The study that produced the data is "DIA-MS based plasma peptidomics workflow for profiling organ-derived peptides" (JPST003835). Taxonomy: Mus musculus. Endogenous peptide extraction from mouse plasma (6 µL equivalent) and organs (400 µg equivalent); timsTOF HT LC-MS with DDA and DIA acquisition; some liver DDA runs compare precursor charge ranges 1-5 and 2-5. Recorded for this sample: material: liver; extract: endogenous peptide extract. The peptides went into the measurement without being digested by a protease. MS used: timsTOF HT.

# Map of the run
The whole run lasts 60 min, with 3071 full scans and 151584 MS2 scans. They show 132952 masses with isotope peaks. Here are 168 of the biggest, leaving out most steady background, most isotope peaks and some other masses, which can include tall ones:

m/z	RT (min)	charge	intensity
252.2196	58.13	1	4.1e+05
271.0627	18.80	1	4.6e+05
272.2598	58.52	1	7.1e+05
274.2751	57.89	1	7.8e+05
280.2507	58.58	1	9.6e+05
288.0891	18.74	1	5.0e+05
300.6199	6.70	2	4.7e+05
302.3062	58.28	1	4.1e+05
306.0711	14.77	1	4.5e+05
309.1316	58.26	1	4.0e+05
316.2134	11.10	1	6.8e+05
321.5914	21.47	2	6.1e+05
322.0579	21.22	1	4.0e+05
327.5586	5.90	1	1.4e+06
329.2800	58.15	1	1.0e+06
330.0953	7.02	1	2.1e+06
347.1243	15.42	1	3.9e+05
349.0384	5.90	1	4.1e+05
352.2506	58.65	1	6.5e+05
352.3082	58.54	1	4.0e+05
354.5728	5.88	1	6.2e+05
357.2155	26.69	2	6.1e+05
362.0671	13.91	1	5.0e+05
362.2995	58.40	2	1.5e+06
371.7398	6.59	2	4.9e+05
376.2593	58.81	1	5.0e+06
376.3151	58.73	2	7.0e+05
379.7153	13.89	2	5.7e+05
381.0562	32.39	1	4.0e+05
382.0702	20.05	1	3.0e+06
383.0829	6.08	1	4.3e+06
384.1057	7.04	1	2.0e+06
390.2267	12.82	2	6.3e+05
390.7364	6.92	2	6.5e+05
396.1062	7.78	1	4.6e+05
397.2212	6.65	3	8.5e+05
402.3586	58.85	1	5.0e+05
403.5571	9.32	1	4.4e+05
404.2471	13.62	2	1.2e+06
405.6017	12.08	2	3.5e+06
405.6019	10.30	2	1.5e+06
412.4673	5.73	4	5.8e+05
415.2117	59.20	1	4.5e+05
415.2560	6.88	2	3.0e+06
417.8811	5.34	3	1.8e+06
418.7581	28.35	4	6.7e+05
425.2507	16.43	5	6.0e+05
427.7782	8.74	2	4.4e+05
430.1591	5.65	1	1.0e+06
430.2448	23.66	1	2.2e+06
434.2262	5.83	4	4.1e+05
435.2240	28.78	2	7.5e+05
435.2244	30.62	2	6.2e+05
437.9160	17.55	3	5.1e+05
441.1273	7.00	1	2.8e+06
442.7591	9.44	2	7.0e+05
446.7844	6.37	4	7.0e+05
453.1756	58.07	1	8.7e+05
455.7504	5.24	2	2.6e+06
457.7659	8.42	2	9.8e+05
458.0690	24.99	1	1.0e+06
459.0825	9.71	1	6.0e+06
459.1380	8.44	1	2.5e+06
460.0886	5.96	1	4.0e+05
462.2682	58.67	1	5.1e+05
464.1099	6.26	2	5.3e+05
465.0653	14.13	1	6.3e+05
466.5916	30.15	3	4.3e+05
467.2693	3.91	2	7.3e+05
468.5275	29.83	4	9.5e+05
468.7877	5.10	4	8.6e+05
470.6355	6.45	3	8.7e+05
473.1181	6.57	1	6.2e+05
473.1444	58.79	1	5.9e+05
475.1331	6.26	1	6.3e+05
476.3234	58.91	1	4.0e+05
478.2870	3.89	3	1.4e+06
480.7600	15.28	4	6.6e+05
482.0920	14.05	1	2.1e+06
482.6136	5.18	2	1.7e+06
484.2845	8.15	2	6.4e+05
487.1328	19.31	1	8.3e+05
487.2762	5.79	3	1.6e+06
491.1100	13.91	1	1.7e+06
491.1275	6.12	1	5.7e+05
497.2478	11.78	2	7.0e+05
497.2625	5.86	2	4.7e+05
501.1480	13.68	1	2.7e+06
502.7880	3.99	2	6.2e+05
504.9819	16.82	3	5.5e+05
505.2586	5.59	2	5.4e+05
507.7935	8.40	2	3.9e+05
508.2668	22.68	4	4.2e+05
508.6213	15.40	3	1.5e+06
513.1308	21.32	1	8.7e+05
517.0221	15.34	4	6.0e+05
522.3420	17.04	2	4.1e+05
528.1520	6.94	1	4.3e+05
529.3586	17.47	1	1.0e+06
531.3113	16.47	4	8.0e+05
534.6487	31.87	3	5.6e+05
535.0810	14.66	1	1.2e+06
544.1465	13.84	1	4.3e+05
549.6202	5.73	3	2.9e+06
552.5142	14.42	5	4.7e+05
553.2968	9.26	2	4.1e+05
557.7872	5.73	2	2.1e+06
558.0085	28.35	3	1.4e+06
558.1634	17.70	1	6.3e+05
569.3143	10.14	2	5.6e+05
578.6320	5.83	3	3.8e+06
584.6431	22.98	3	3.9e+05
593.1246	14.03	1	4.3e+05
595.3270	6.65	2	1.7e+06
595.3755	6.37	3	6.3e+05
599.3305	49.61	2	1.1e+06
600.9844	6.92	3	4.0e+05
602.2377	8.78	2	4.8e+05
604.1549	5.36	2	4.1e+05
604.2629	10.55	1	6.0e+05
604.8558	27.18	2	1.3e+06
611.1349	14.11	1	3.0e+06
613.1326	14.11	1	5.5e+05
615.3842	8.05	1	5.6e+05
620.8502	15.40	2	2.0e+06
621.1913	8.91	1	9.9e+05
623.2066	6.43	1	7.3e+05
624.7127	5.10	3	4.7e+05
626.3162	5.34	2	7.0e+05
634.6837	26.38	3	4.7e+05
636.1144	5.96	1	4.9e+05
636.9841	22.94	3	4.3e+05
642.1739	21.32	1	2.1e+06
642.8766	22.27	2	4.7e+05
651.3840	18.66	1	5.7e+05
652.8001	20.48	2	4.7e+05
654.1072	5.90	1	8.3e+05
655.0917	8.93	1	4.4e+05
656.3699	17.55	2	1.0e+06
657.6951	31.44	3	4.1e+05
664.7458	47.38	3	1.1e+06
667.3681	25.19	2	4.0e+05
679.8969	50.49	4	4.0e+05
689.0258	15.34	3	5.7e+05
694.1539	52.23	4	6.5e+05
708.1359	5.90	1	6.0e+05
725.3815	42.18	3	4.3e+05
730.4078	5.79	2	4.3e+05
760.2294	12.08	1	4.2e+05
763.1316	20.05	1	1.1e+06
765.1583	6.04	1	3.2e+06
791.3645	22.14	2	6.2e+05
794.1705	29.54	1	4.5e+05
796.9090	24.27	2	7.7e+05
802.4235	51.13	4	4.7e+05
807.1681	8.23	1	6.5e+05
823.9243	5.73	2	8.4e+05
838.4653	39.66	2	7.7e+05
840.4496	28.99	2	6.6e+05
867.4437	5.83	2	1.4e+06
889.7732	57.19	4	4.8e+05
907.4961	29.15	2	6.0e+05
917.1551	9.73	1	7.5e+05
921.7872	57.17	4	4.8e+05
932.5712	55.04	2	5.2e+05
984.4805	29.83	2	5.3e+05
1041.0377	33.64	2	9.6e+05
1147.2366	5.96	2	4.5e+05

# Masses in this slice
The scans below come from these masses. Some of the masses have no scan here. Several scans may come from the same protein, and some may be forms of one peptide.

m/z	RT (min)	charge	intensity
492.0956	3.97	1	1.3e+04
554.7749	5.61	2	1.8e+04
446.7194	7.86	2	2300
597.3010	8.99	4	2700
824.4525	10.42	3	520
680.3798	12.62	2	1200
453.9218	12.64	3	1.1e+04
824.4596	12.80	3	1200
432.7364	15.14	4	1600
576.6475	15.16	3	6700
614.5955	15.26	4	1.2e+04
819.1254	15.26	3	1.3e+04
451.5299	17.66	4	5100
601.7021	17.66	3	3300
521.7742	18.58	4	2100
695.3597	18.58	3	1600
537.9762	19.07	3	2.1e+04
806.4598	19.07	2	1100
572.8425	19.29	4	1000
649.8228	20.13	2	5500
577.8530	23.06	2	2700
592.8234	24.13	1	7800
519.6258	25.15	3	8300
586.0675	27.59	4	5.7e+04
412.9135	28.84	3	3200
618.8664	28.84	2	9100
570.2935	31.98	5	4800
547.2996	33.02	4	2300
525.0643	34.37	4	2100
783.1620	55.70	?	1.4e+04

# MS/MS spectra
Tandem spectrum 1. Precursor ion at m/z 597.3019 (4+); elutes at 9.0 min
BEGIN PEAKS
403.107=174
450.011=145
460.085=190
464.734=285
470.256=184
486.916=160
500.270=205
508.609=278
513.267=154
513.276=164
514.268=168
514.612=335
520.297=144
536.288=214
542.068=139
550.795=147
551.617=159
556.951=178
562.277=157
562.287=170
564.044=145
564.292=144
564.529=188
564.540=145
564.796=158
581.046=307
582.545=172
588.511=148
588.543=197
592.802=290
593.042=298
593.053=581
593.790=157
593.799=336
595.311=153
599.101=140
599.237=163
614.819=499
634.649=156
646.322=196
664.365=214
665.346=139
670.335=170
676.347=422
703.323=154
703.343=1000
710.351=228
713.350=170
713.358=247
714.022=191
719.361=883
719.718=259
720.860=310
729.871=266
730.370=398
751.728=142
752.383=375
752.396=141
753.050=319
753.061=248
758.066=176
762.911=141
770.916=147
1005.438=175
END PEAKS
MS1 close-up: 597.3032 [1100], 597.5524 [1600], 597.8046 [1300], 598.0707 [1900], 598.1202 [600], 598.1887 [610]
Peak labels:
464.734,y(8)^2
486.916,b(13)^3
513.276,internal QRDL
514.268,y(14)^3
564.540,y(20)^4
564.796,y(20)^4+i
592.802,prec-H2O^4
593.042,prec-NH3^4
593.053,prec-H2O^4+i
595.311,y(16)^3
646.322,y(5)
670.335,b(12)-H2O^2
676.347,y(18)^3
703.343,y(6)
714.022,b(19)^3
719.361,y(19)^3
720.860,b(13)-H2O^2
729.871,b(13)^2
730.370,b(13)^2+i
751.728,b(20)^3
752.383,y(20)^3
770.916,y(14)^2
Peptide matches:
* MVEKDQDGGRKLTPQGQRDLD (99%)
Protein: Small ribosomal subunit protein eS19 (Rps19, Q9CZX8)

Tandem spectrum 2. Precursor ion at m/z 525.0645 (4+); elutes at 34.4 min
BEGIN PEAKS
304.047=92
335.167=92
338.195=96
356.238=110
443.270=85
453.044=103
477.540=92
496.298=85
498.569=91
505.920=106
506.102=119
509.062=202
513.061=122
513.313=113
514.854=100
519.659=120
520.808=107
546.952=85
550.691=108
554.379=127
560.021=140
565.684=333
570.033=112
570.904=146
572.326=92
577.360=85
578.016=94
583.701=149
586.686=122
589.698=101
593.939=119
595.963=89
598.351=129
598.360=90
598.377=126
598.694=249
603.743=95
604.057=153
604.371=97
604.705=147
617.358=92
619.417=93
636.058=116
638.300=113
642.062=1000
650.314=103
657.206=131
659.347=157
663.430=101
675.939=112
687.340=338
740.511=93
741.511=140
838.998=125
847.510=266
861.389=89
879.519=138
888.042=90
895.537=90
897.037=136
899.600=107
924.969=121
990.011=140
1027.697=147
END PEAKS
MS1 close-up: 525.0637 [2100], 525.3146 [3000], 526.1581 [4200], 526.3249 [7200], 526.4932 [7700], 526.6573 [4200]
Peak labels:
520.808,prec-NH3^4
570.033,y(15)^3
570.904,y(10)^2
619.417,y(11)^2
642.062,y(17)^3
899.600,y(8)
1027.697,y(9)
Peptide matches:
* (+42.01)-MDTSRVQPIKLARVTKVL (90%)
Protein: Small ribosomal subunit protein eS28 (Rps28, P62858)

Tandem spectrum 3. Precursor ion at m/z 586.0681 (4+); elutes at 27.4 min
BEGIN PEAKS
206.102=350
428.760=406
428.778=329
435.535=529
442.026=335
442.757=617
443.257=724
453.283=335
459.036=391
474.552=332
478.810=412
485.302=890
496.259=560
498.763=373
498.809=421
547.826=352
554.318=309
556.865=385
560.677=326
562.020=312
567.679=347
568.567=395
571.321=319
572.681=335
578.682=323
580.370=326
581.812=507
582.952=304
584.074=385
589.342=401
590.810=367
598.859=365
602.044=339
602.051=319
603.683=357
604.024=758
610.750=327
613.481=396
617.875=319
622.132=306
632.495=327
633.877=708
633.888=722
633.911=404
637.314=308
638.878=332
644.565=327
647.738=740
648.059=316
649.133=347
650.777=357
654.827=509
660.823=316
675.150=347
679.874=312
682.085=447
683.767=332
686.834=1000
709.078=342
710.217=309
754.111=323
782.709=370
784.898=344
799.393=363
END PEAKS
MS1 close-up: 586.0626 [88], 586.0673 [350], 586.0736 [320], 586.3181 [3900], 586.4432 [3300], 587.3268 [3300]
Peak labels: none made
Peptide matches: no peptide assigned

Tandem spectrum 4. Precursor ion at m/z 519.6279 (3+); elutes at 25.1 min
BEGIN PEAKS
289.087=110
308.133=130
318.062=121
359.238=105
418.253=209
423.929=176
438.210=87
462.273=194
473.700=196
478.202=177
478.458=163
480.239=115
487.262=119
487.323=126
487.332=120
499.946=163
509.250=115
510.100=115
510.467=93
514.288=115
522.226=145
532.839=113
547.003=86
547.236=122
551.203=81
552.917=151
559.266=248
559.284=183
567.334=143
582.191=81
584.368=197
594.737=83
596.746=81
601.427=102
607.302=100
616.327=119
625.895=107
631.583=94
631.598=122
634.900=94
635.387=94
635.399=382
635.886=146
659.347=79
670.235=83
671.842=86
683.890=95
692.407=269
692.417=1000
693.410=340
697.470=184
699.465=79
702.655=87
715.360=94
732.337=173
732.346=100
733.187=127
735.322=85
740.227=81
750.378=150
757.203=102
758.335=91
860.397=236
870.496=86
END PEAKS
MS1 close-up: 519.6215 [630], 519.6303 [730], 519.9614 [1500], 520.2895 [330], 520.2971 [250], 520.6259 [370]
Peak labels:
289.087,b(2)
308.133,b(5)-H2O^2
359.238,y(3)
487.332,y(4)
584.368,y(10)^2
625.895,y(11)-H2O^2
634.900,y(11)^2
683.890,y(12)-NH3^2
692.407,y(12)^2
697.470,y(6)
732.337,b(6)
860.397,b(7)
Peptide matches:
* (+42.01)-MDTSRVQPIKLAR (99%)
Protein: Small ribosomal subunit protein eS28 (Rps28, P62858)

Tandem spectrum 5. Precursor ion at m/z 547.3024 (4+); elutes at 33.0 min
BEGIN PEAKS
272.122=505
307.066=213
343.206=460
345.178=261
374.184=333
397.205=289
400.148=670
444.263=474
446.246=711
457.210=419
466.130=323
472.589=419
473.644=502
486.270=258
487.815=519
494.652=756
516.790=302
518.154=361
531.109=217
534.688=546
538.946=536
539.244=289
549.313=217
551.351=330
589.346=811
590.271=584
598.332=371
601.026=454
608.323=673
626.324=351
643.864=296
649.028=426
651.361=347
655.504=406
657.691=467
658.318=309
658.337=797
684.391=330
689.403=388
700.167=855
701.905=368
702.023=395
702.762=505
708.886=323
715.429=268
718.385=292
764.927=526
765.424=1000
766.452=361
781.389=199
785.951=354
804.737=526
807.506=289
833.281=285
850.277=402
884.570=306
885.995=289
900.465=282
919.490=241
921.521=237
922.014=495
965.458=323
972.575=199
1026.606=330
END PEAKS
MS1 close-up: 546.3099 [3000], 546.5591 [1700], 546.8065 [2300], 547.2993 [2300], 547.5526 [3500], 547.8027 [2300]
Peak labels:
345.178,b(3)
472.589,y(11)^3
643.864,y(10)^2
657.691,y(16)^3
658.337,b(6)
764.927,y(12)^2
781.389,y(6)
885.995,y(14)^2
900.465,b(8)
921.521,y(15)^2
922.014,y(15)^2+i
Peptide matches:
* SKEAEILEVLRHPKDWVH (90%)
Protein: Oxygen-dependent coproporphyrinogen-III oxidase, mitochondrial (Cpox, P36552)

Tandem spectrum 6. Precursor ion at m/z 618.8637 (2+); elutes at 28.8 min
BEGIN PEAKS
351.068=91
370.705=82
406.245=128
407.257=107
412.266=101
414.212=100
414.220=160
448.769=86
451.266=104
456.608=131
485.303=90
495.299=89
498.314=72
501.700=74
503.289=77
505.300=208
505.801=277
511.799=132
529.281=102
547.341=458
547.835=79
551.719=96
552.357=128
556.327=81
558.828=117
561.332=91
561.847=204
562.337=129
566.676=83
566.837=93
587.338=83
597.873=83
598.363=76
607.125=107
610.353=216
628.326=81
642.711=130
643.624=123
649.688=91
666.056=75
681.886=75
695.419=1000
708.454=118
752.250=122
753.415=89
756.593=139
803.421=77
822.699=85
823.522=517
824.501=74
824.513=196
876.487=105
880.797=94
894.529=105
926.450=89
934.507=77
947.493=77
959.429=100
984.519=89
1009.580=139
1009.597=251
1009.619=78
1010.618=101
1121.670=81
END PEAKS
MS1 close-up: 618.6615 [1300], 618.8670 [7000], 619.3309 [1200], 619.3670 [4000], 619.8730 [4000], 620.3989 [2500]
Peak labels:
412.266,y(7)^2
414.212,b(3)
503.289,b(8)-NH3^2
505.300,y(8)^2
511.799,b(8)^2
561.332,b(9)^2
561.847,y(9)^2
598.363,y(5)
610.353,prec-NH3^2
695.419,y(6)
823.522,y(7)
1009.597,y(8)
1121.670,b(9)
Peptide matches:
* NLWKPRLNVP (98%)
Protein: Eukaryotic translation initiation factor 4E type 2 (Eif4e2, Q8BMB3)

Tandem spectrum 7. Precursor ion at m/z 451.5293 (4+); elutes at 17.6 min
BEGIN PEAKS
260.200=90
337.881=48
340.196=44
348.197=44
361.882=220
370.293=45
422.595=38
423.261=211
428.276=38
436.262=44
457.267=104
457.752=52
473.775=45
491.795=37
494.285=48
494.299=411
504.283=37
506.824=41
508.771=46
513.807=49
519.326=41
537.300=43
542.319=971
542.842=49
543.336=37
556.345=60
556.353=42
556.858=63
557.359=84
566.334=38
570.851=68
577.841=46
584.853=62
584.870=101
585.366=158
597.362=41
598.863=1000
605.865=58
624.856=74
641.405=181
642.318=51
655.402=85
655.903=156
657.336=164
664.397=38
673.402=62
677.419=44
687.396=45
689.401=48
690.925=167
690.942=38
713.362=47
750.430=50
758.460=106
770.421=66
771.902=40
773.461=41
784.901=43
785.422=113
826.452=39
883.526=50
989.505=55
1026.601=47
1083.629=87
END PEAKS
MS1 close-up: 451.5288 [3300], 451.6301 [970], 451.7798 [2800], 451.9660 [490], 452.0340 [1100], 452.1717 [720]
Peak labels:
260.200,y(2)
361.882,b(10)^3
423.261,y(3)
494.299,y(4)
542.319,b(10)^2
598.863,b(11)^2
624.856,y(11)^2
655.402,b(12)^2
690.925,b(13)^2
1083.629,b(10)
Peptide matches:
* GIKKKGERADLIAYLK (90%)
Protein: Cytochrome c, somatic (Cycs, P62897)

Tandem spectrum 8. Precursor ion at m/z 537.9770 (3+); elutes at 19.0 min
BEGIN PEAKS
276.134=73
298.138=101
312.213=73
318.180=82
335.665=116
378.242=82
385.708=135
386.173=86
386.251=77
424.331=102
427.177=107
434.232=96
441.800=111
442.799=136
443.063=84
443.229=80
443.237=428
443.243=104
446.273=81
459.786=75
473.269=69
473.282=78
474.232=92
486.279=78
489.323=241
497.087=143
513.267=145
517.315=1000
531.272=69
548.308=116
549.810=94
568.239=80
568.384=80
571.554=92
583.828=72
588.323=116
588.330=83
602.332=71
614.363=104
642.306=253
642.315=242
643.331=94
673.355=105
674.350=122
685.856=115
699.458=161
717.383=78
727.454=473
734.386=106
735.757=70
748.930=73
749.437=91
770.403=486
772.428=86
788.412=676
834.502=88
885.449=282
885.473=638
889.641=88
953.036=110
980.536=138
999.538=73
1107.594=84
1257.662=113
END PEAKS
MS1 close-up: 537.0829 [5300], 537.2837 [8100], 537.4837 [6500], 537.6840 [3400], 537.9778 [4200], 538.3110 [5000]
Peak labels:
276.134,internal FGA
318.180,internal IFG
385.708,y(7)-H2O^2
434.232,y(8)-H2O^2
443.237,y(8)^2
446.273,b(4)
489.323,a(5)
513.267,internal PAESK
517.315,b(5)
548.308,y(10)^2
583.828,y(11)^2
588.330,y(5)
614.363,b(6)
642.315,internal PAESKE
699.458,a(7)
717.383,y(6)
727.454,b(7)
748.930,b(14)^2
749.437,b(14)^2+i
770.403,y(7)-H2O
788.412,y(7)
885.473,y(8)
980.536,y(9)-H2O
Peptide matches:
* KIFGAPLPAESKEKP (99%)
Protein: Activator of basal transcription 1 (Abt1, Q9QYL7)

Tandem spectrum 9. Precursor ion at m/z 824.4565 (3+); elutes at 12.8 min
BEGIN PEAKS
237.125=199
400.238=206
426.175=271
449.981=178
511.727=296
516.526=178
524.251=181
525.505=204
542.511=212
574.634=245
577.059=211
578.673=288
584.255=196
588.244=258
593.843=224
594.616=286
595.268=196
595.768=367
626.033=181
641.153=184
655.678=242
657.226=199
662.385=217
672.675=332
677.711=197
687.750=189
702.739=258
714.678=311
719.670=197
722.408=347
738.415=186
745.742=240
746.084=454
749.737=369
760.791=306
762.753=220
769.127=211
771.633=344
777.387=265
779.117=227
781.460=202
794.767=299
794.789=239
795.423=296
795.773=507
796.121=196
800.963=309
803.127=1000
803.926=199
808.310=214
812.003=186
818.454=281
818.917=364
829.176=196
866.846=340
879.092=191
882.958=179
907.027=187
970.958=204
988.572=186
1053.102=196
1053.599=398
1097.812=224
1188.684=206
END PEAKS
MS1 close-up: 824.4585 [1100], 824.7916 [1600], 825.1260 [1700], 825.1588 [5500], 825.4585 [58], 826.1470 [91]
Peak labels:
237.125,y(2)
593.843,b(10)^2
722.408,b(12)^2
803.127,prec-CH4SO^3
818.454,prec-H2O^3
988.572,b(17)^2
Peptide matches:
* VKQM(+15.99)IKAQKDKEKAVYAKMFA (50%)
* VKQMIKAQKDKEKAVYAKM(+15.99)FA (10%)
* none of these (40%)
Localization is not certain.
Protein: Peptidyl-prolyl cis-trans isomerase D (Ppid, Q9CR16), if the peptide is right

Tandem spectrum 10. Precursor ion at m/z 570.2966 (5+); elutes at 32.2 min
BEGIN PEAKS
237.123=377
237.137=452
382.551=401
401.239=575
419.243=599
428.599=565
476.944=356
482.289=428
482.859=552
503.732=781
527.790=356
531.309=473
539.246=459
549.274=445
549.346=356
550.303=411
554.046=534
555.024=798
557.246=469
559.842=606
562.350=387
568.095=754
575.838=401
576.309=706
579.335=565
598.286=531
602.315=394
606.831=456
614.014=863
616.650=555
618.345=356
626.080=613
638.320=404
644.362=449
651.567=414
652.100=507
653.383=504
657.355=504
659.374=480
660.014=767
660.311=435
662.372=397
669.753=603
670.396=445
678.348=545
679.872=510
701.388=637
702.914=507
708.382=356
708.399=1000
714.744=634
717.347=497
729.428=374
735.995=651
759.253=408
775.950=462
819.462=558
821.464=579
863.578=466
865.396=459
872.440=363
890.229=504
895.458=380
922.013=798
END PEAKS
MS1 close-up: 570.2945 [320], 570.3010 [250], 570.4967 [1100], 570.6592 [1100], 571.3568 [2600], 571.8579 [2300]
Peak labels:
503.732,b(9)^2
539.246,b(10)^2
660.311,b(12)^2
708.382,y(11)^2
821.464,y(13)^2
Peptide matches:
* HSPPENSKEAEILEVLRHPKDWVH (60%)
* none of these (40%)
Protein: Oxygen-dependent coproporphyrinogen-III oxidase, mitochondrial (Cpox, P36552), if the peptide is right

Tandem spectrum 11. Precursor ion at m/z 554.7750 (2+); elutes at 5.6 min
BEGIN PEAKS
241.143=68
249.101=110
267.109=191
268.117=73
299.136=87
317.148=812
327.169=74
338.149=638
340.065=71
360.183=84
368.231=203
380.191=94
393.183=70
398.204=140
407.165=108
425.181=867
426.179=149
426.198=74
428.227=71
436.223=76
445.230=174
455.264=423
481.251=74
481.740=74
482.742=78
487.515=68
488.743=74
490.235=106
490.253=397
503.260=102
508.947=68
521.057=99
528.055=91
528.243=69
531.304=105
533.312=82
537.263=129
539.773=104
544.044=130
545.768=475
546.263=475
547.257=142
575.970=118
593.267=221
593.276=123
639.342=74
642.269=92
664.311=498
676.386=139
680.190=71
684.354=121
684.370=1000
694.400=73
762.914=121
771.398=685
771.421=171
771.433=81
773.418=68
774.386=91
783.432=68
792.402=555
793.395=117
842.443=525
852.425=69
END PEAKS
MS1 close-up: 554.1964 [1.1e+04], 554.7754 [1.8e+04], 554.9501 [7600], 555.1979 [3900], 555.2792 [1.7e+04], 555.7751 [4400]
Peak labels:
249.101,b(2)-H2O
267.109,b(2)
299.136,y(3)-H2O
317.148,y(3)
327.169,internal ASPA
338.149,b(3)
368.231,internal PAAK
407.165,b(4)-H2O
425.181,b(4)
436.223,b(9)-H2O^2
445.230,b(9)^2
481.251,y(10)-H2O^2
481.740,y(10)-NH3^2
488.743,b(10)^2
490.253,y(10)^2
545.768,prec-H2O^2
546.263,prec-NH3^2
593.267,b(6)
664.311,b(7)
684.370,y(7)
771.398,y(8)
774.386,b(8)-H2O
792.402,b(8)
842.443,y(9)
Peptide matches:
* (+42.01)-SHASPAAKPSN (99%)
Protein: Peptidyl-prolyl cis-trans isomerase D (Ppid, Q9CR16)

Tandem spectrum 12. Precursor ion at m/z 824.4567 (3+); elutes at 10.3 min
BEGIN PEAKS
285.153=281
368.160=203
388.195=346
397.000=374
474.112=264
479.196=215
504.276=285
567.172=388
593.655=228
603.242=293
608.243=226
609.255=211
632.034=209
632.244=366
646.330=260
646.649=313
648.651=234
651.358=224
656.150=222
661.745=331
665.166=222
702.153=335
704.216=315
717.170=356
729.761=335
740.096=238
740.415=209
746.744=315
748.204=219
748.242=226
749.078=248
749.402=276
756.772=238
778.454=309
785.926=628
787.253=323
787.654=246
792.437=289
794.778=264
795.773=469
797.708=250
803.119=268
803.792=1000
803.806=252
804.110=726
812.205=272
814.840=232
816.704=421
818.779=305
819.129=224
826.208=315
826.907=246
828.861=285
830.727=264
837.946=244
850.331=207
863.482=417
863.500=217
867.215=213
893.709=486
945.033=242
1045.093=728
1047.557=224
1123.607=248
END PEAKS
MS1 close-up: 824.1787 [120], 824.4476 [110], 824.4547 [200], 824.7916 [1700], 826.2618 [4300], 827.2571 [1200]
Peak labels:
651.358,y(11)^2
778.454,b(13)^2
803.119,prec-CH4SO^3
818.779,prec-NH3^3
863.500,b(15)^2
945.033,b(16)^2
Peptide matches:
* VKQMIKAQKDKEKAVYAKM(+15.99)FA (60%)
* none of these (40%)
Protein: Peptidyl-prolyl cis-trans isomerase D (Ppid, Q9CR16), if the peptide is right

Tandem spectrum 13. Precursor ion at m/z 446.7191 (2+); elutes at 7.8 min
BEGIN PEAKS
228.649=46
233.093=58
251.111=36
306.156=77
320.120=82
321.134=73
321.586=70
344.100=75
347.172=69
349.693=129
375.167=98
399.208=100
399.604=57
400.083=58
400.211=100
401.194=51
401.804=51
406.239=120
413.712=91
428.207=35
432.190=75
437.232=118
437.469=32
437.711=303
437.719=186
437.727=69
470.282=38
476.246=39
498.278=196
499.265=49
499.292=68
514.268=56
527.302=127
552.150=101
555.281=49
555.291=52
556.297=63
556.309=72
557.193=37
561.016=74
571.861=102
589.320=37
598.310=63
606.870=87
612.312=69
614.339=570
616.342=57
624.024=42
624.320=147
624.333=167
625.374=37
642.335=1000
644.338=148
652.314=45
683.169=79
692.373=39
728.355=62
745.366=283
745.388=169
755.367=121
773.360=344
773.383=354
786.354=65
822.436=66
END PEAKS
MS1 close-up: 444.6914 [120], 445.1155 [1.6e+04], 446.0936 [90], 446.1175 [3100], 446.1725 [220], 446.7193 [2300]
Peak labels:
233.093,y(2)-H2O
375.167,internal VGSM
399.208,b(5)
437.711,prec-H2O^2
470.282,a(6)
498.278,b(6)
527.302,a(7)
555.291,b(7)
614.339,a(8)
624.320,b(8)-H2O
642.335,b(8)
755.367,b(9)-H2O
773.383,b(9)
Peptide matches:
* RGGAGVGSMT (85%)
* none of these (15%)
Protein: Small ribosomal subunit protein eS19 (Rps19, Q9CZX8)

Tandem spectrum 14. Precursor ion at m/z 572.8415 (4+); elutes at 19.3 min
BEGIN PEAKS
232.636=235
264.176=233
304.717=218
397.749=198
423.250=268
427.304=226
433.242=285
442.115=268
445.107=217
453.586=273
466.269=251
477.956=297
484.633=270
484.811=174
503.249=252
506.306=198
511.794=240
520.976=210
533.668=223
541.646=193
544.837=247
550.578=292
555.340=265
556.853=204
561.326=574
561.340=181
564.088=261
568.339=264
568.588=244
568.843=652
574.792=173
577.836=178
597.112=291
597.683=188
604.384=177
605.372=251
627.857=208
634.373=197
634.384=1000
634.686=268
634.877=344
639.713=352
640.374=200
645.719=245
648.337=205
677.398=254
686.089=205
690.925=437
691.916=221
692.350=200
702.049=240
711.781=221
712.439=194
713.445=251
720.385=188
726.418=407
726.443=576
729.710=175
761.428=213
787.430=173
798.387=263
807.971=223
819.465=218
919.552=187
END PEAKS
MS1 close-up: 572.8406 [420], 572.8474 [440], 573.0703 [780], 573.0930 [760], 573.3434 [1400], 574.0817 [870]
Peak labels:
304.717,b(6)-H2O^2
397.749,b(8)-H2O^2
423.250,b(12)^3
427.304,internal GIKK
433.242,y(4)
484.633,b(14)^3
484.811,b(9)^2
561.340,y(5)
568.339,prec-H2O^4
568.588,prec-NH3^4
568.843,b(11)-H2O^2
577.836,b(11)^2
597.683,y(16)^3
634.373,b(12)^2
640.374,y(17)^3
690.925,b(13)^2
726.443,b(14)^2
807.971,b(15)^2
819.465,y(7)-H2O
919.552,b(17)-H2O^2
Peptide matches:
* AGIKKKGERADLIAYLKKATN (99%)
Protein: Cytochrome c, somatic (Cycs, P62897)

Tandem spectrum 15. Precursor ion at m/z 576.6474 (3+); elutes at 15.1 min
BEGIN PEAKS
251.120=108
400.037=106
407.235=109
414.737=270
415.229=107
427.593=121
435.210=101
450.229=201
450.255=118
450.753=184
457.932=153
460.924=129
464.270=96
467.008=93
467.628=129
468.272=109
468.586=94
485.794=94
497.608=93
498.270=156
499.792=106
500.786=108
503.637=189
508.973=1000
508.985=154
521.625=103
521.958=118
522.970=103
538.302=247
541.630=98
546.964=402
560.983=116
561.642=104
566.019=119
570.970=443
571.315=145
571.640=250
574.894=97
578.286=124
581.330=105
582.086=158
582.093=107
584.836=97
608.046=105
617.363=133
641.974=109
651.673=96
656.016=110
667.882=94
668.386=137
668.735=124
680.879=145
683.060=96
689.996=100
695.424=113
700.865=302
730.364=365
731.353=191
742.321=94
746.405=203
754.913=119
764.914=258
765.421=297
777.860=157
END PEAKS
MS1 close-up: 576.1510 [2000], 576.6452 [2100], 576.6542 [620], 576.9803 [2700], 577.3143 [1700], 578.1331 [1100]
Peak labels:
414.737,b(7)^2
450.255,b(8)^2
499.792,b(9)^2
570.970,prec-NH3^3
571.315,b(5)
680.879,b(12)^2
700.865,y(12)^2
730.364,y(6)
746.405,b(13)^2
764.914,y(13)^2
765.421,y(13)^2+i
Peptide matches:
* AQKDKEKAVYAKMFA (99%)
Protein: Peptidyl-prolyl cis-trans isomerase D (Ppid, Q9CR16)

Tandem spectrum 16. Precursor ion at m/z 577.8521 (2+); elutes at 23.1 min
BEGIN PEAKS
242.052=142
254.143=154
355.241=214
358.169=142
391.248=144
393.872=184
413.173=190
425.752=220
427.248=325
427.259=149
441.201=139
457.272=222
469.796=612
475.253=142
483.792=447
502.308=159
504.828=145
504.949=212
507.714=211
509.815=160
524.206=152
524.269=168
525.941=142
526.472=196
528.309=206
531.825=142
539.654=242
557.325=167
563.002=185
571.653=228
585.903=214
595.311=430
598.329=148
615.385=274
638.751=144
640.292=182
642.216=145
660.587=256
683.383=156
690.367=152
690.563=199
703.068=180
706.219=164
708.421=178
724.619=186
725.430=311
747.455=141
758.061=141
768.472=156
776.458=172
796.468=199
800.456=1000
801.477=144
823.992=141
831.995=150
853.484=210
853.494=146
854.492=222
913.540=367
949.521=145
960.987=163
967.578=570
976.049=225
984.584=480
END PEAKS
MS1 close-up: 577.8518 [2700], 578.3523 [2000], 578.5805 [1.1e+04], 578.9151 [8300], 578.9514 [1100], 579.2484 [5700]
Peak labels:
355.241,b(4)
427.248,b(9)^2
457.272,y(9)^2
483.792,b(10)^2
528.309,y(11)^2
531.825,b(11)-NH3^2
615.385,y(6)
768.472,a(8)
796.468,b(8)
800.456,y(8)
853.494,b(9)
913.540,y(9)
984.584,y(10)
Peptide matches:
* VAALGQKQGILG (99%)
Protein: Cell cycle and apoptosis regulator protein 2 (Ccar2, Q8VDP4)

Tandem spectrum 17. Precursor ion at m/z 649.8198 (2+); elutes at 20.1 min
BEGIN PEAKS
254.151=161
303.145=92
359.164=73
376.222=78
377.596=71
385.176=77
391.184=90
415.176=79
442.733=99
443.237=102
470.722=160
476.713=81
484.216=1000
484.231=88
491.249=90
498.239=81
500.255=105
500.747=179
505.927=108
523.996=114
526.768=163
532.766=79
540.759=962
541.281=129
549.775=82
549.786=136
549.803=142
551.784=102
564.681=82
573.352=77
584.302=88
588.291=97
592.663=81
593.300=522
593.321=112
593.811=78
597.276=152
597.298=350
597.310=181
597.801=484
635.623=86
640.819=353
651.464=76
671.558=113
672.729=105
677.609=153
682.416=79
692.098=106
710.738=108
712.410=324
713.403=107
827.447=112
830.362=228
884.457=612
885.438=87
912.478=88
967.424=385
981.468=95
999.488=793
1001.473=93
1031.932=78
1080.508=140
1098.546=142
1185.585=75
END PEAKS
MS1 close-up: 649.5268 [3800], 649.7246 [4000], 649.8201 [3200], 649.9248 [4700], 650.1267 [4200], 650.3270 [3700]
Peak labels:
415.176,b(4)
442.733,y(8)^2
443.237,y(8)^2+i
484.216,b(9)^2
491.249,y(9)-H2O^2
500.255,y(9)^2
540.759,b(10)^2
549.775,y(10)^2
588.291,b(11)-H2O^2
593.300,y(11)^2
597.298,b(11)^2
597.801,b(11)^2+i
640.819,prec-H2O^2
712.410,y(6)
827.447,y(7)
830.362,b(8)
884.457,y(8)
967.424,b(9)
981.468,y(9)-H2O
999.488,y(9)
1080.508,b(10)
1098.546,y(10)
1185.585,y(11)
Peptide matches:
* (+42.01)-ASVDGDSRHLLS (99%)
Protein: Neutral amino acid transporter 9 (Slc38a9, Q8BGD6)

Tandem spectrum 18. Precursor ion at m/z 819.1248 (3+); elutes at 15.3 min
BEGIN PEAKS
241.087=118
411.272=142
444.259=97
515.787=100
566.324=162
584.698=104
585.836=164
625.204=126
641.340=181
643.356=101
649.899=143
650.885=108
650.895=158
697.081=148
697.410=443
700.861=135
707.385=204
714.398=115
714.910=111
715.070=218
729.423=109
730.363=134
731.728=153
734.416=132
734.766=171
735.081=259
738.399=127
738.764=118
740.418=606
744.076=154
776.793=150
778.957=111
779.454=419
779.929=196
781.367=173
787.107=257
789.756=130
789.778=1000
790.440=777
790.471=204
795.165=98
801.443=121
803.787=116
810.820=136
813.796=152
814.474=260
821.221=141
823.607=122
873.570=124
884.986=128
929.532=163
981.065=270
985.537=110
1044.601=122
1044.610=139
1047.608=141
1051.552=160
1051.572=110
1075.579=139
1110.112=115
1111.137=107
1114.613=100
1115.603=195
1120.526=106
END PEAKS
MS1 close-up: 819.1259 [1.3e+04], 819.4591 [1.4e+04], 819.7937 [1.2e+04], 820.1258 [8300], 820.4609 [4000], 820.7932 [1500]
Against scan 15, the neutral mass is about 727.43 Da heavier. The peaks in common include that scan's y(6) and y(12)^2. Shifted by that mass, divided by the ion's charge: scan 15's b(12)^2 to 1044.601 (b(18)^2 here), b(13)^2 to 1110.112 (b(19)^2 here).
Peak labels:
585.836,b(10)^2
643.356,y(11)^2
700.861,y(12)^2
714.398,b(12)^2
730.363,y(6)
1044.601,b(18)^2
1110.112,b(19)^2
1114.613,y(19)^2
Peptide matches:
* VKQMIKAQKDKEKAVYAKMFA (90%)
Protein: Peptidyl-prolyl cis-trans isomerase D (Ppid, Q9CR16)

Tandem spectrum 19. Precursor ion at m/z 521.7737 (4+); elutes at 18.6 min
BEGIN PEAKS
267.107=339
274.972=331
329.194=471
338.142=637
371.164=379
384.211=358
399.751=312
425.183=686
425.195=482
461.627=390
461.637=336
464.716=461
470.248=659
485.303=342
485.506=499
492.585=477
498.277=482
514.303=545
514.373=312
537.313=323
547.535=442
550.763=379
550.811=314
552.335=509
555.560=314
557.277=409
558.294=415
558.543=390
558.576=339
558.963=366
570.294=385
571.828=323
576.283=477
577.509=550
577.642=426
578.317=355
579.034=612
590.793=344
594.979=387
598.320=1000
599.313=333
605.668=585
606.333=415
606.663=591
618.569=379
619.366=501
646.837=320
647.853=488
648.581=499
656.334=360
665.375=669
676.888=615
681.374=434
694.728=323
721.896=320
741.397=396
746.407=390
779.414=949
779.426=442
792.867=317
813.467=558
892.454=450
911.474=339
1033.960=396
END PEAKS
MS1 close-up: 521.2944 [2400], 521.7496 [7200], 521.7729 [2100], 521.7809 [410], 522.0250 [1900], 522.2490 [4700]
Compared with scan 11, the neutral mass is about 975.53 Da heavier. Recurring here: that scan's b(2), b(3) and b(4).
Peak labels:
267.107,b(2)
338.142,b(3)
425.183,b(4)
558.294,b(16)^3
598.320,y(10)^2
606.663,y(17)^3
646.837,y(11)^2
665.375,y(5)
746.407,y(13)^2
779.414,y(6)
Peptide matches:
* (+42.01)-SHASPAAKPSNSKNPRVFF (99%)
Protein: Peptidyl-prolyl cis-trans isomerase D (Ppid, Q9CR16)

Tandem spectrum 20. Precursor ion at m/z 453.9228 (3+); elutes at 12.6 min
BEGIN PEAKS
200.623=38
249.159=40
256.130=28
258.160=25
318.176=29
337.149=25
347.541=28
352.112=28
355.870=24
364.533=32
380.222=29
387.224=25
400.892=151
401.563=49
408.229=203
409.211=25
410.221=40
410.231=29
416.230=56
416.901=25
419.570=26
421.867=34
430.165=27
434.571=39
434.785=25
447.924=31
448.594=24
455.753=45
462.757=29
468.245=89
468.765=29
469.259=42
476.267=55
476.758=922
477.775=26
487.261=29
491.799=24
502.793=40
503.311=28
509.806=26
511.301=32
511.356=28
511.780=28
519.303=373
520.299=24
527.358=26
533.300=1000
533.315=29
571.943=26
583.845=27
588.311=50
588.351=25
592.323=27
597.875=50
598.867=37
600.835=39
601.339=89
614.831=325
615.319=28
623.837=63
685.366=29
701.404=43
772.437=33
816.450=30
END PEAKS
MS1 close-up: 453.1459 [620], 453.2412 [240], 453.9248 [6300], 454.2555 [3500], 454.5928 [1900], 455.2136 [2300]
Peak labels:
258.160,b(2)
408.229,b(8)^2
447.924,prec-H2O^3
468.245,b(9)-NH3^2
469.259,b(5)-H2O
476.758,b(9)^2
487.261,b(5)
533.300,b(10)^2
588.311,b(6)
614.831,b(11)^2
701.404,y(5)
772.437,y(6)
Peptide matches:
* TRAASTARHLYL (99%)
Protein: Small ribosomal subunit protein eS19 (Rps19, Q9CZX8)

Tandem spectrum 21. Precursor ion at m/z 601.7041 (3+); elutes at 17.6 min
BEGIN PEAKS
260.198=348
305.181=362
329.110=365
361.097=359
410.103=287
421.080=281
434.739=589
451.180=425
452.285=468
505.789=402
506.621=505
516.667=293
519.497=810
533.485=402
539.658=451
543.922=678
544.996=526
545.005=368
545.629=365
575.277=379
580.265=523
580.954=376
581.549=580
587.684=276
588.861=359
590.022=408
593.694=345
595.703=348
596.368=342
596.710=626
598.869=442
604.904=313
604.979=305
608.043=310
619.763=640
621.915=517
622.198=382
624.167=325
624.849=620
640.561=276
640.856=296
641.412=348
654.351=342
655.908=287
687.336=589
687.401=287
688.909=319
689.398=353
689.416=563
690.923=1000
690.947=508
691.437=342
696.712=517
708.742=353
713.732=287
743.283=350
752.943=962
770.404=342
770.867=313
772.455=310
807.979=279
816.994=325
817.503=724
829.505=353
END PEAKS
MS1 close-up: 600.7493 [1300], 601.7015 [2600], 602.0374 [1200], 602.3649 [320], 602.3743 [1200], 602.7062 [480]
Same neutral mass as scan 7, in a different charge state and at about the same time. The peaks in common include scan 7's b(11)^2, b(13)^2, y(2) and y(11)^2.
Peak labels:
260.198,y(2)
595.703,prec-H2O^3
598.869,b(11)^2
624.849,y(11)^2
688.909,y(12)^2
690.923,b(13)^2
752.943,y(13)^2
772.455,b(14)^2
807.979,y(14)-H2O^2
816.994,y(14)^2
Peptide matches:
* GIKKKGERADLIAYLK (90%)
Protein: Cytochrome c, somatic (Cycs, P62897)

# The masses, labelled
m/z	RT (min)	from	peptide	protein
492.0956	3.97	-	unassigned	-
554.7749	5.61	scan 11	(+42.01)-SHASPAAKPSN	Ppid
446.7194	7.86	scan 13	RGGAGVGSMT	Rps19
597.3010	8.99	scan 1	MVEKDQDGGRKLTPQGQRDLD	Rps19
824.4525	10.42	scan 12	VKQMIKAQKDKEKAVYAKM(+15.99)FA (uncertain)	Ppid, if the peptide is right
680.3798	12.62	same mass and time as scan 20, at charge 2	TRAASTARHLYL	Rps19
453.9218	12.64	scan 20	TRAASTARHLYL	Rps19
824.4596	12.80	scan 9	VKQM(+15.99)IKAQKDKEKAVYAKMFA (uncertain)	Ppid, if the peptide is right
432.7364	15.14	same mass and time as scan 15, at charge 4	AQKDKEKAVYAKMFA	Ppid
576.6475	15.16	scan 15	AQKDKEKAVYAKMFA	Ppid
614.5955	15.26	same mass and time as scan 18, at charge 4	VKQMIKAQKDKEKAVYAKMFA	Ppid
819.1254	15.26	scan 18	VKQMIKAQKDKEKAVYAKMFA	Ppid
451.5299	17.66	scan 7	GIKKKGERADLIAYLK	Cycs
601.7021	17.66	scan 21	GIKKKGERADLIAYLK	Cycs
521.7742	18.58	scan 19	(+42.01)-SHASPAAKPSNSKNPRVFF	Ppid
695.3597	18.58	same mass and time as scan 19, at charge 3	(+42.01)-SHASPAAKPSNSKNPRVFF	Ppid
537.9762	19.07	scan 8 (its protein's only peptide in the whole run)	KIFGAPLPAESKEKP	Abt1 (rests on one peptide)
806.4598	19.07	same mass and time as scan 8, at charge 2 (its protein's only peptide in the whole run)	KIFGAPLPAESKEKP	Abt1 (rests on one peptide)
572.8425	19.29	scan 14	AGIKKKGERADLIAYLKKATN	Cycs
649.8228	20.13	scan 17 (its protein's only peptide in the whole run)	(+42.01)-ASVDGDSRHLLS	Slc38a9 (rests on one peptide)
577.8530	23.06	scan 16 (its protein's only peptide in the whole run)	VAALGQKQGILG	Ccar2 (rests on one peptide)
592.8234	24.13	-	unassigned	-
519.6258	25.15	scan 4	(+42.01)-MDTSRVQPIKLAR	Rps28
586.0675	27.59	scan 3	unassigned	-
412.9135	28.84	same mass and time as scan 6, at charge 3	NLWKPRLNVP	Eif4e2
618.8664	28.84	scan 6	NLWKPRLNVP	Eif4e2
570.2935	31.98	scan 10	HSPPENSKEAEILEVLRHPKDWVH (uncertain)	Cpox, if the peptide is right
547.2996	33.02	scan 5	SKEAEILEVLRHPKDWVH	Cpox
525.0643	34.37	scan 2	(+42.01)-MDTSRVQPIKLARVTKVL	Rps28
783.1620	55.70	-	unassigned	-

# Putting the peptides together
- Scans 1, 13 and 20: 3 peptides of Small ribosomal subunit protein eS19 (Rps19, Q9CZX8). These scans cover residues 55-76 and 112-132 of its 145 residues.
- Scans 2 and 4: 2 peptides of Small ribosomal subunit protein eS28 (Rps28, P62858). These scans cover residues 1-18 of its 69 residues.
- Scans 7, 14 and 21: 2 peptides of Cytochrome c, somatic (Cycs, P62897). These scans cover residues 84-104 of its 105 residues.
- Scans 11, 15, 18 and 19: 4 peptides of Peptidyl-prolyl cis-trans isomerase D (Ppid, Q9CR16). These scans cover residues 2-20 and 350-370 of its 370 residues. Scans 9 and 12 may belong here too.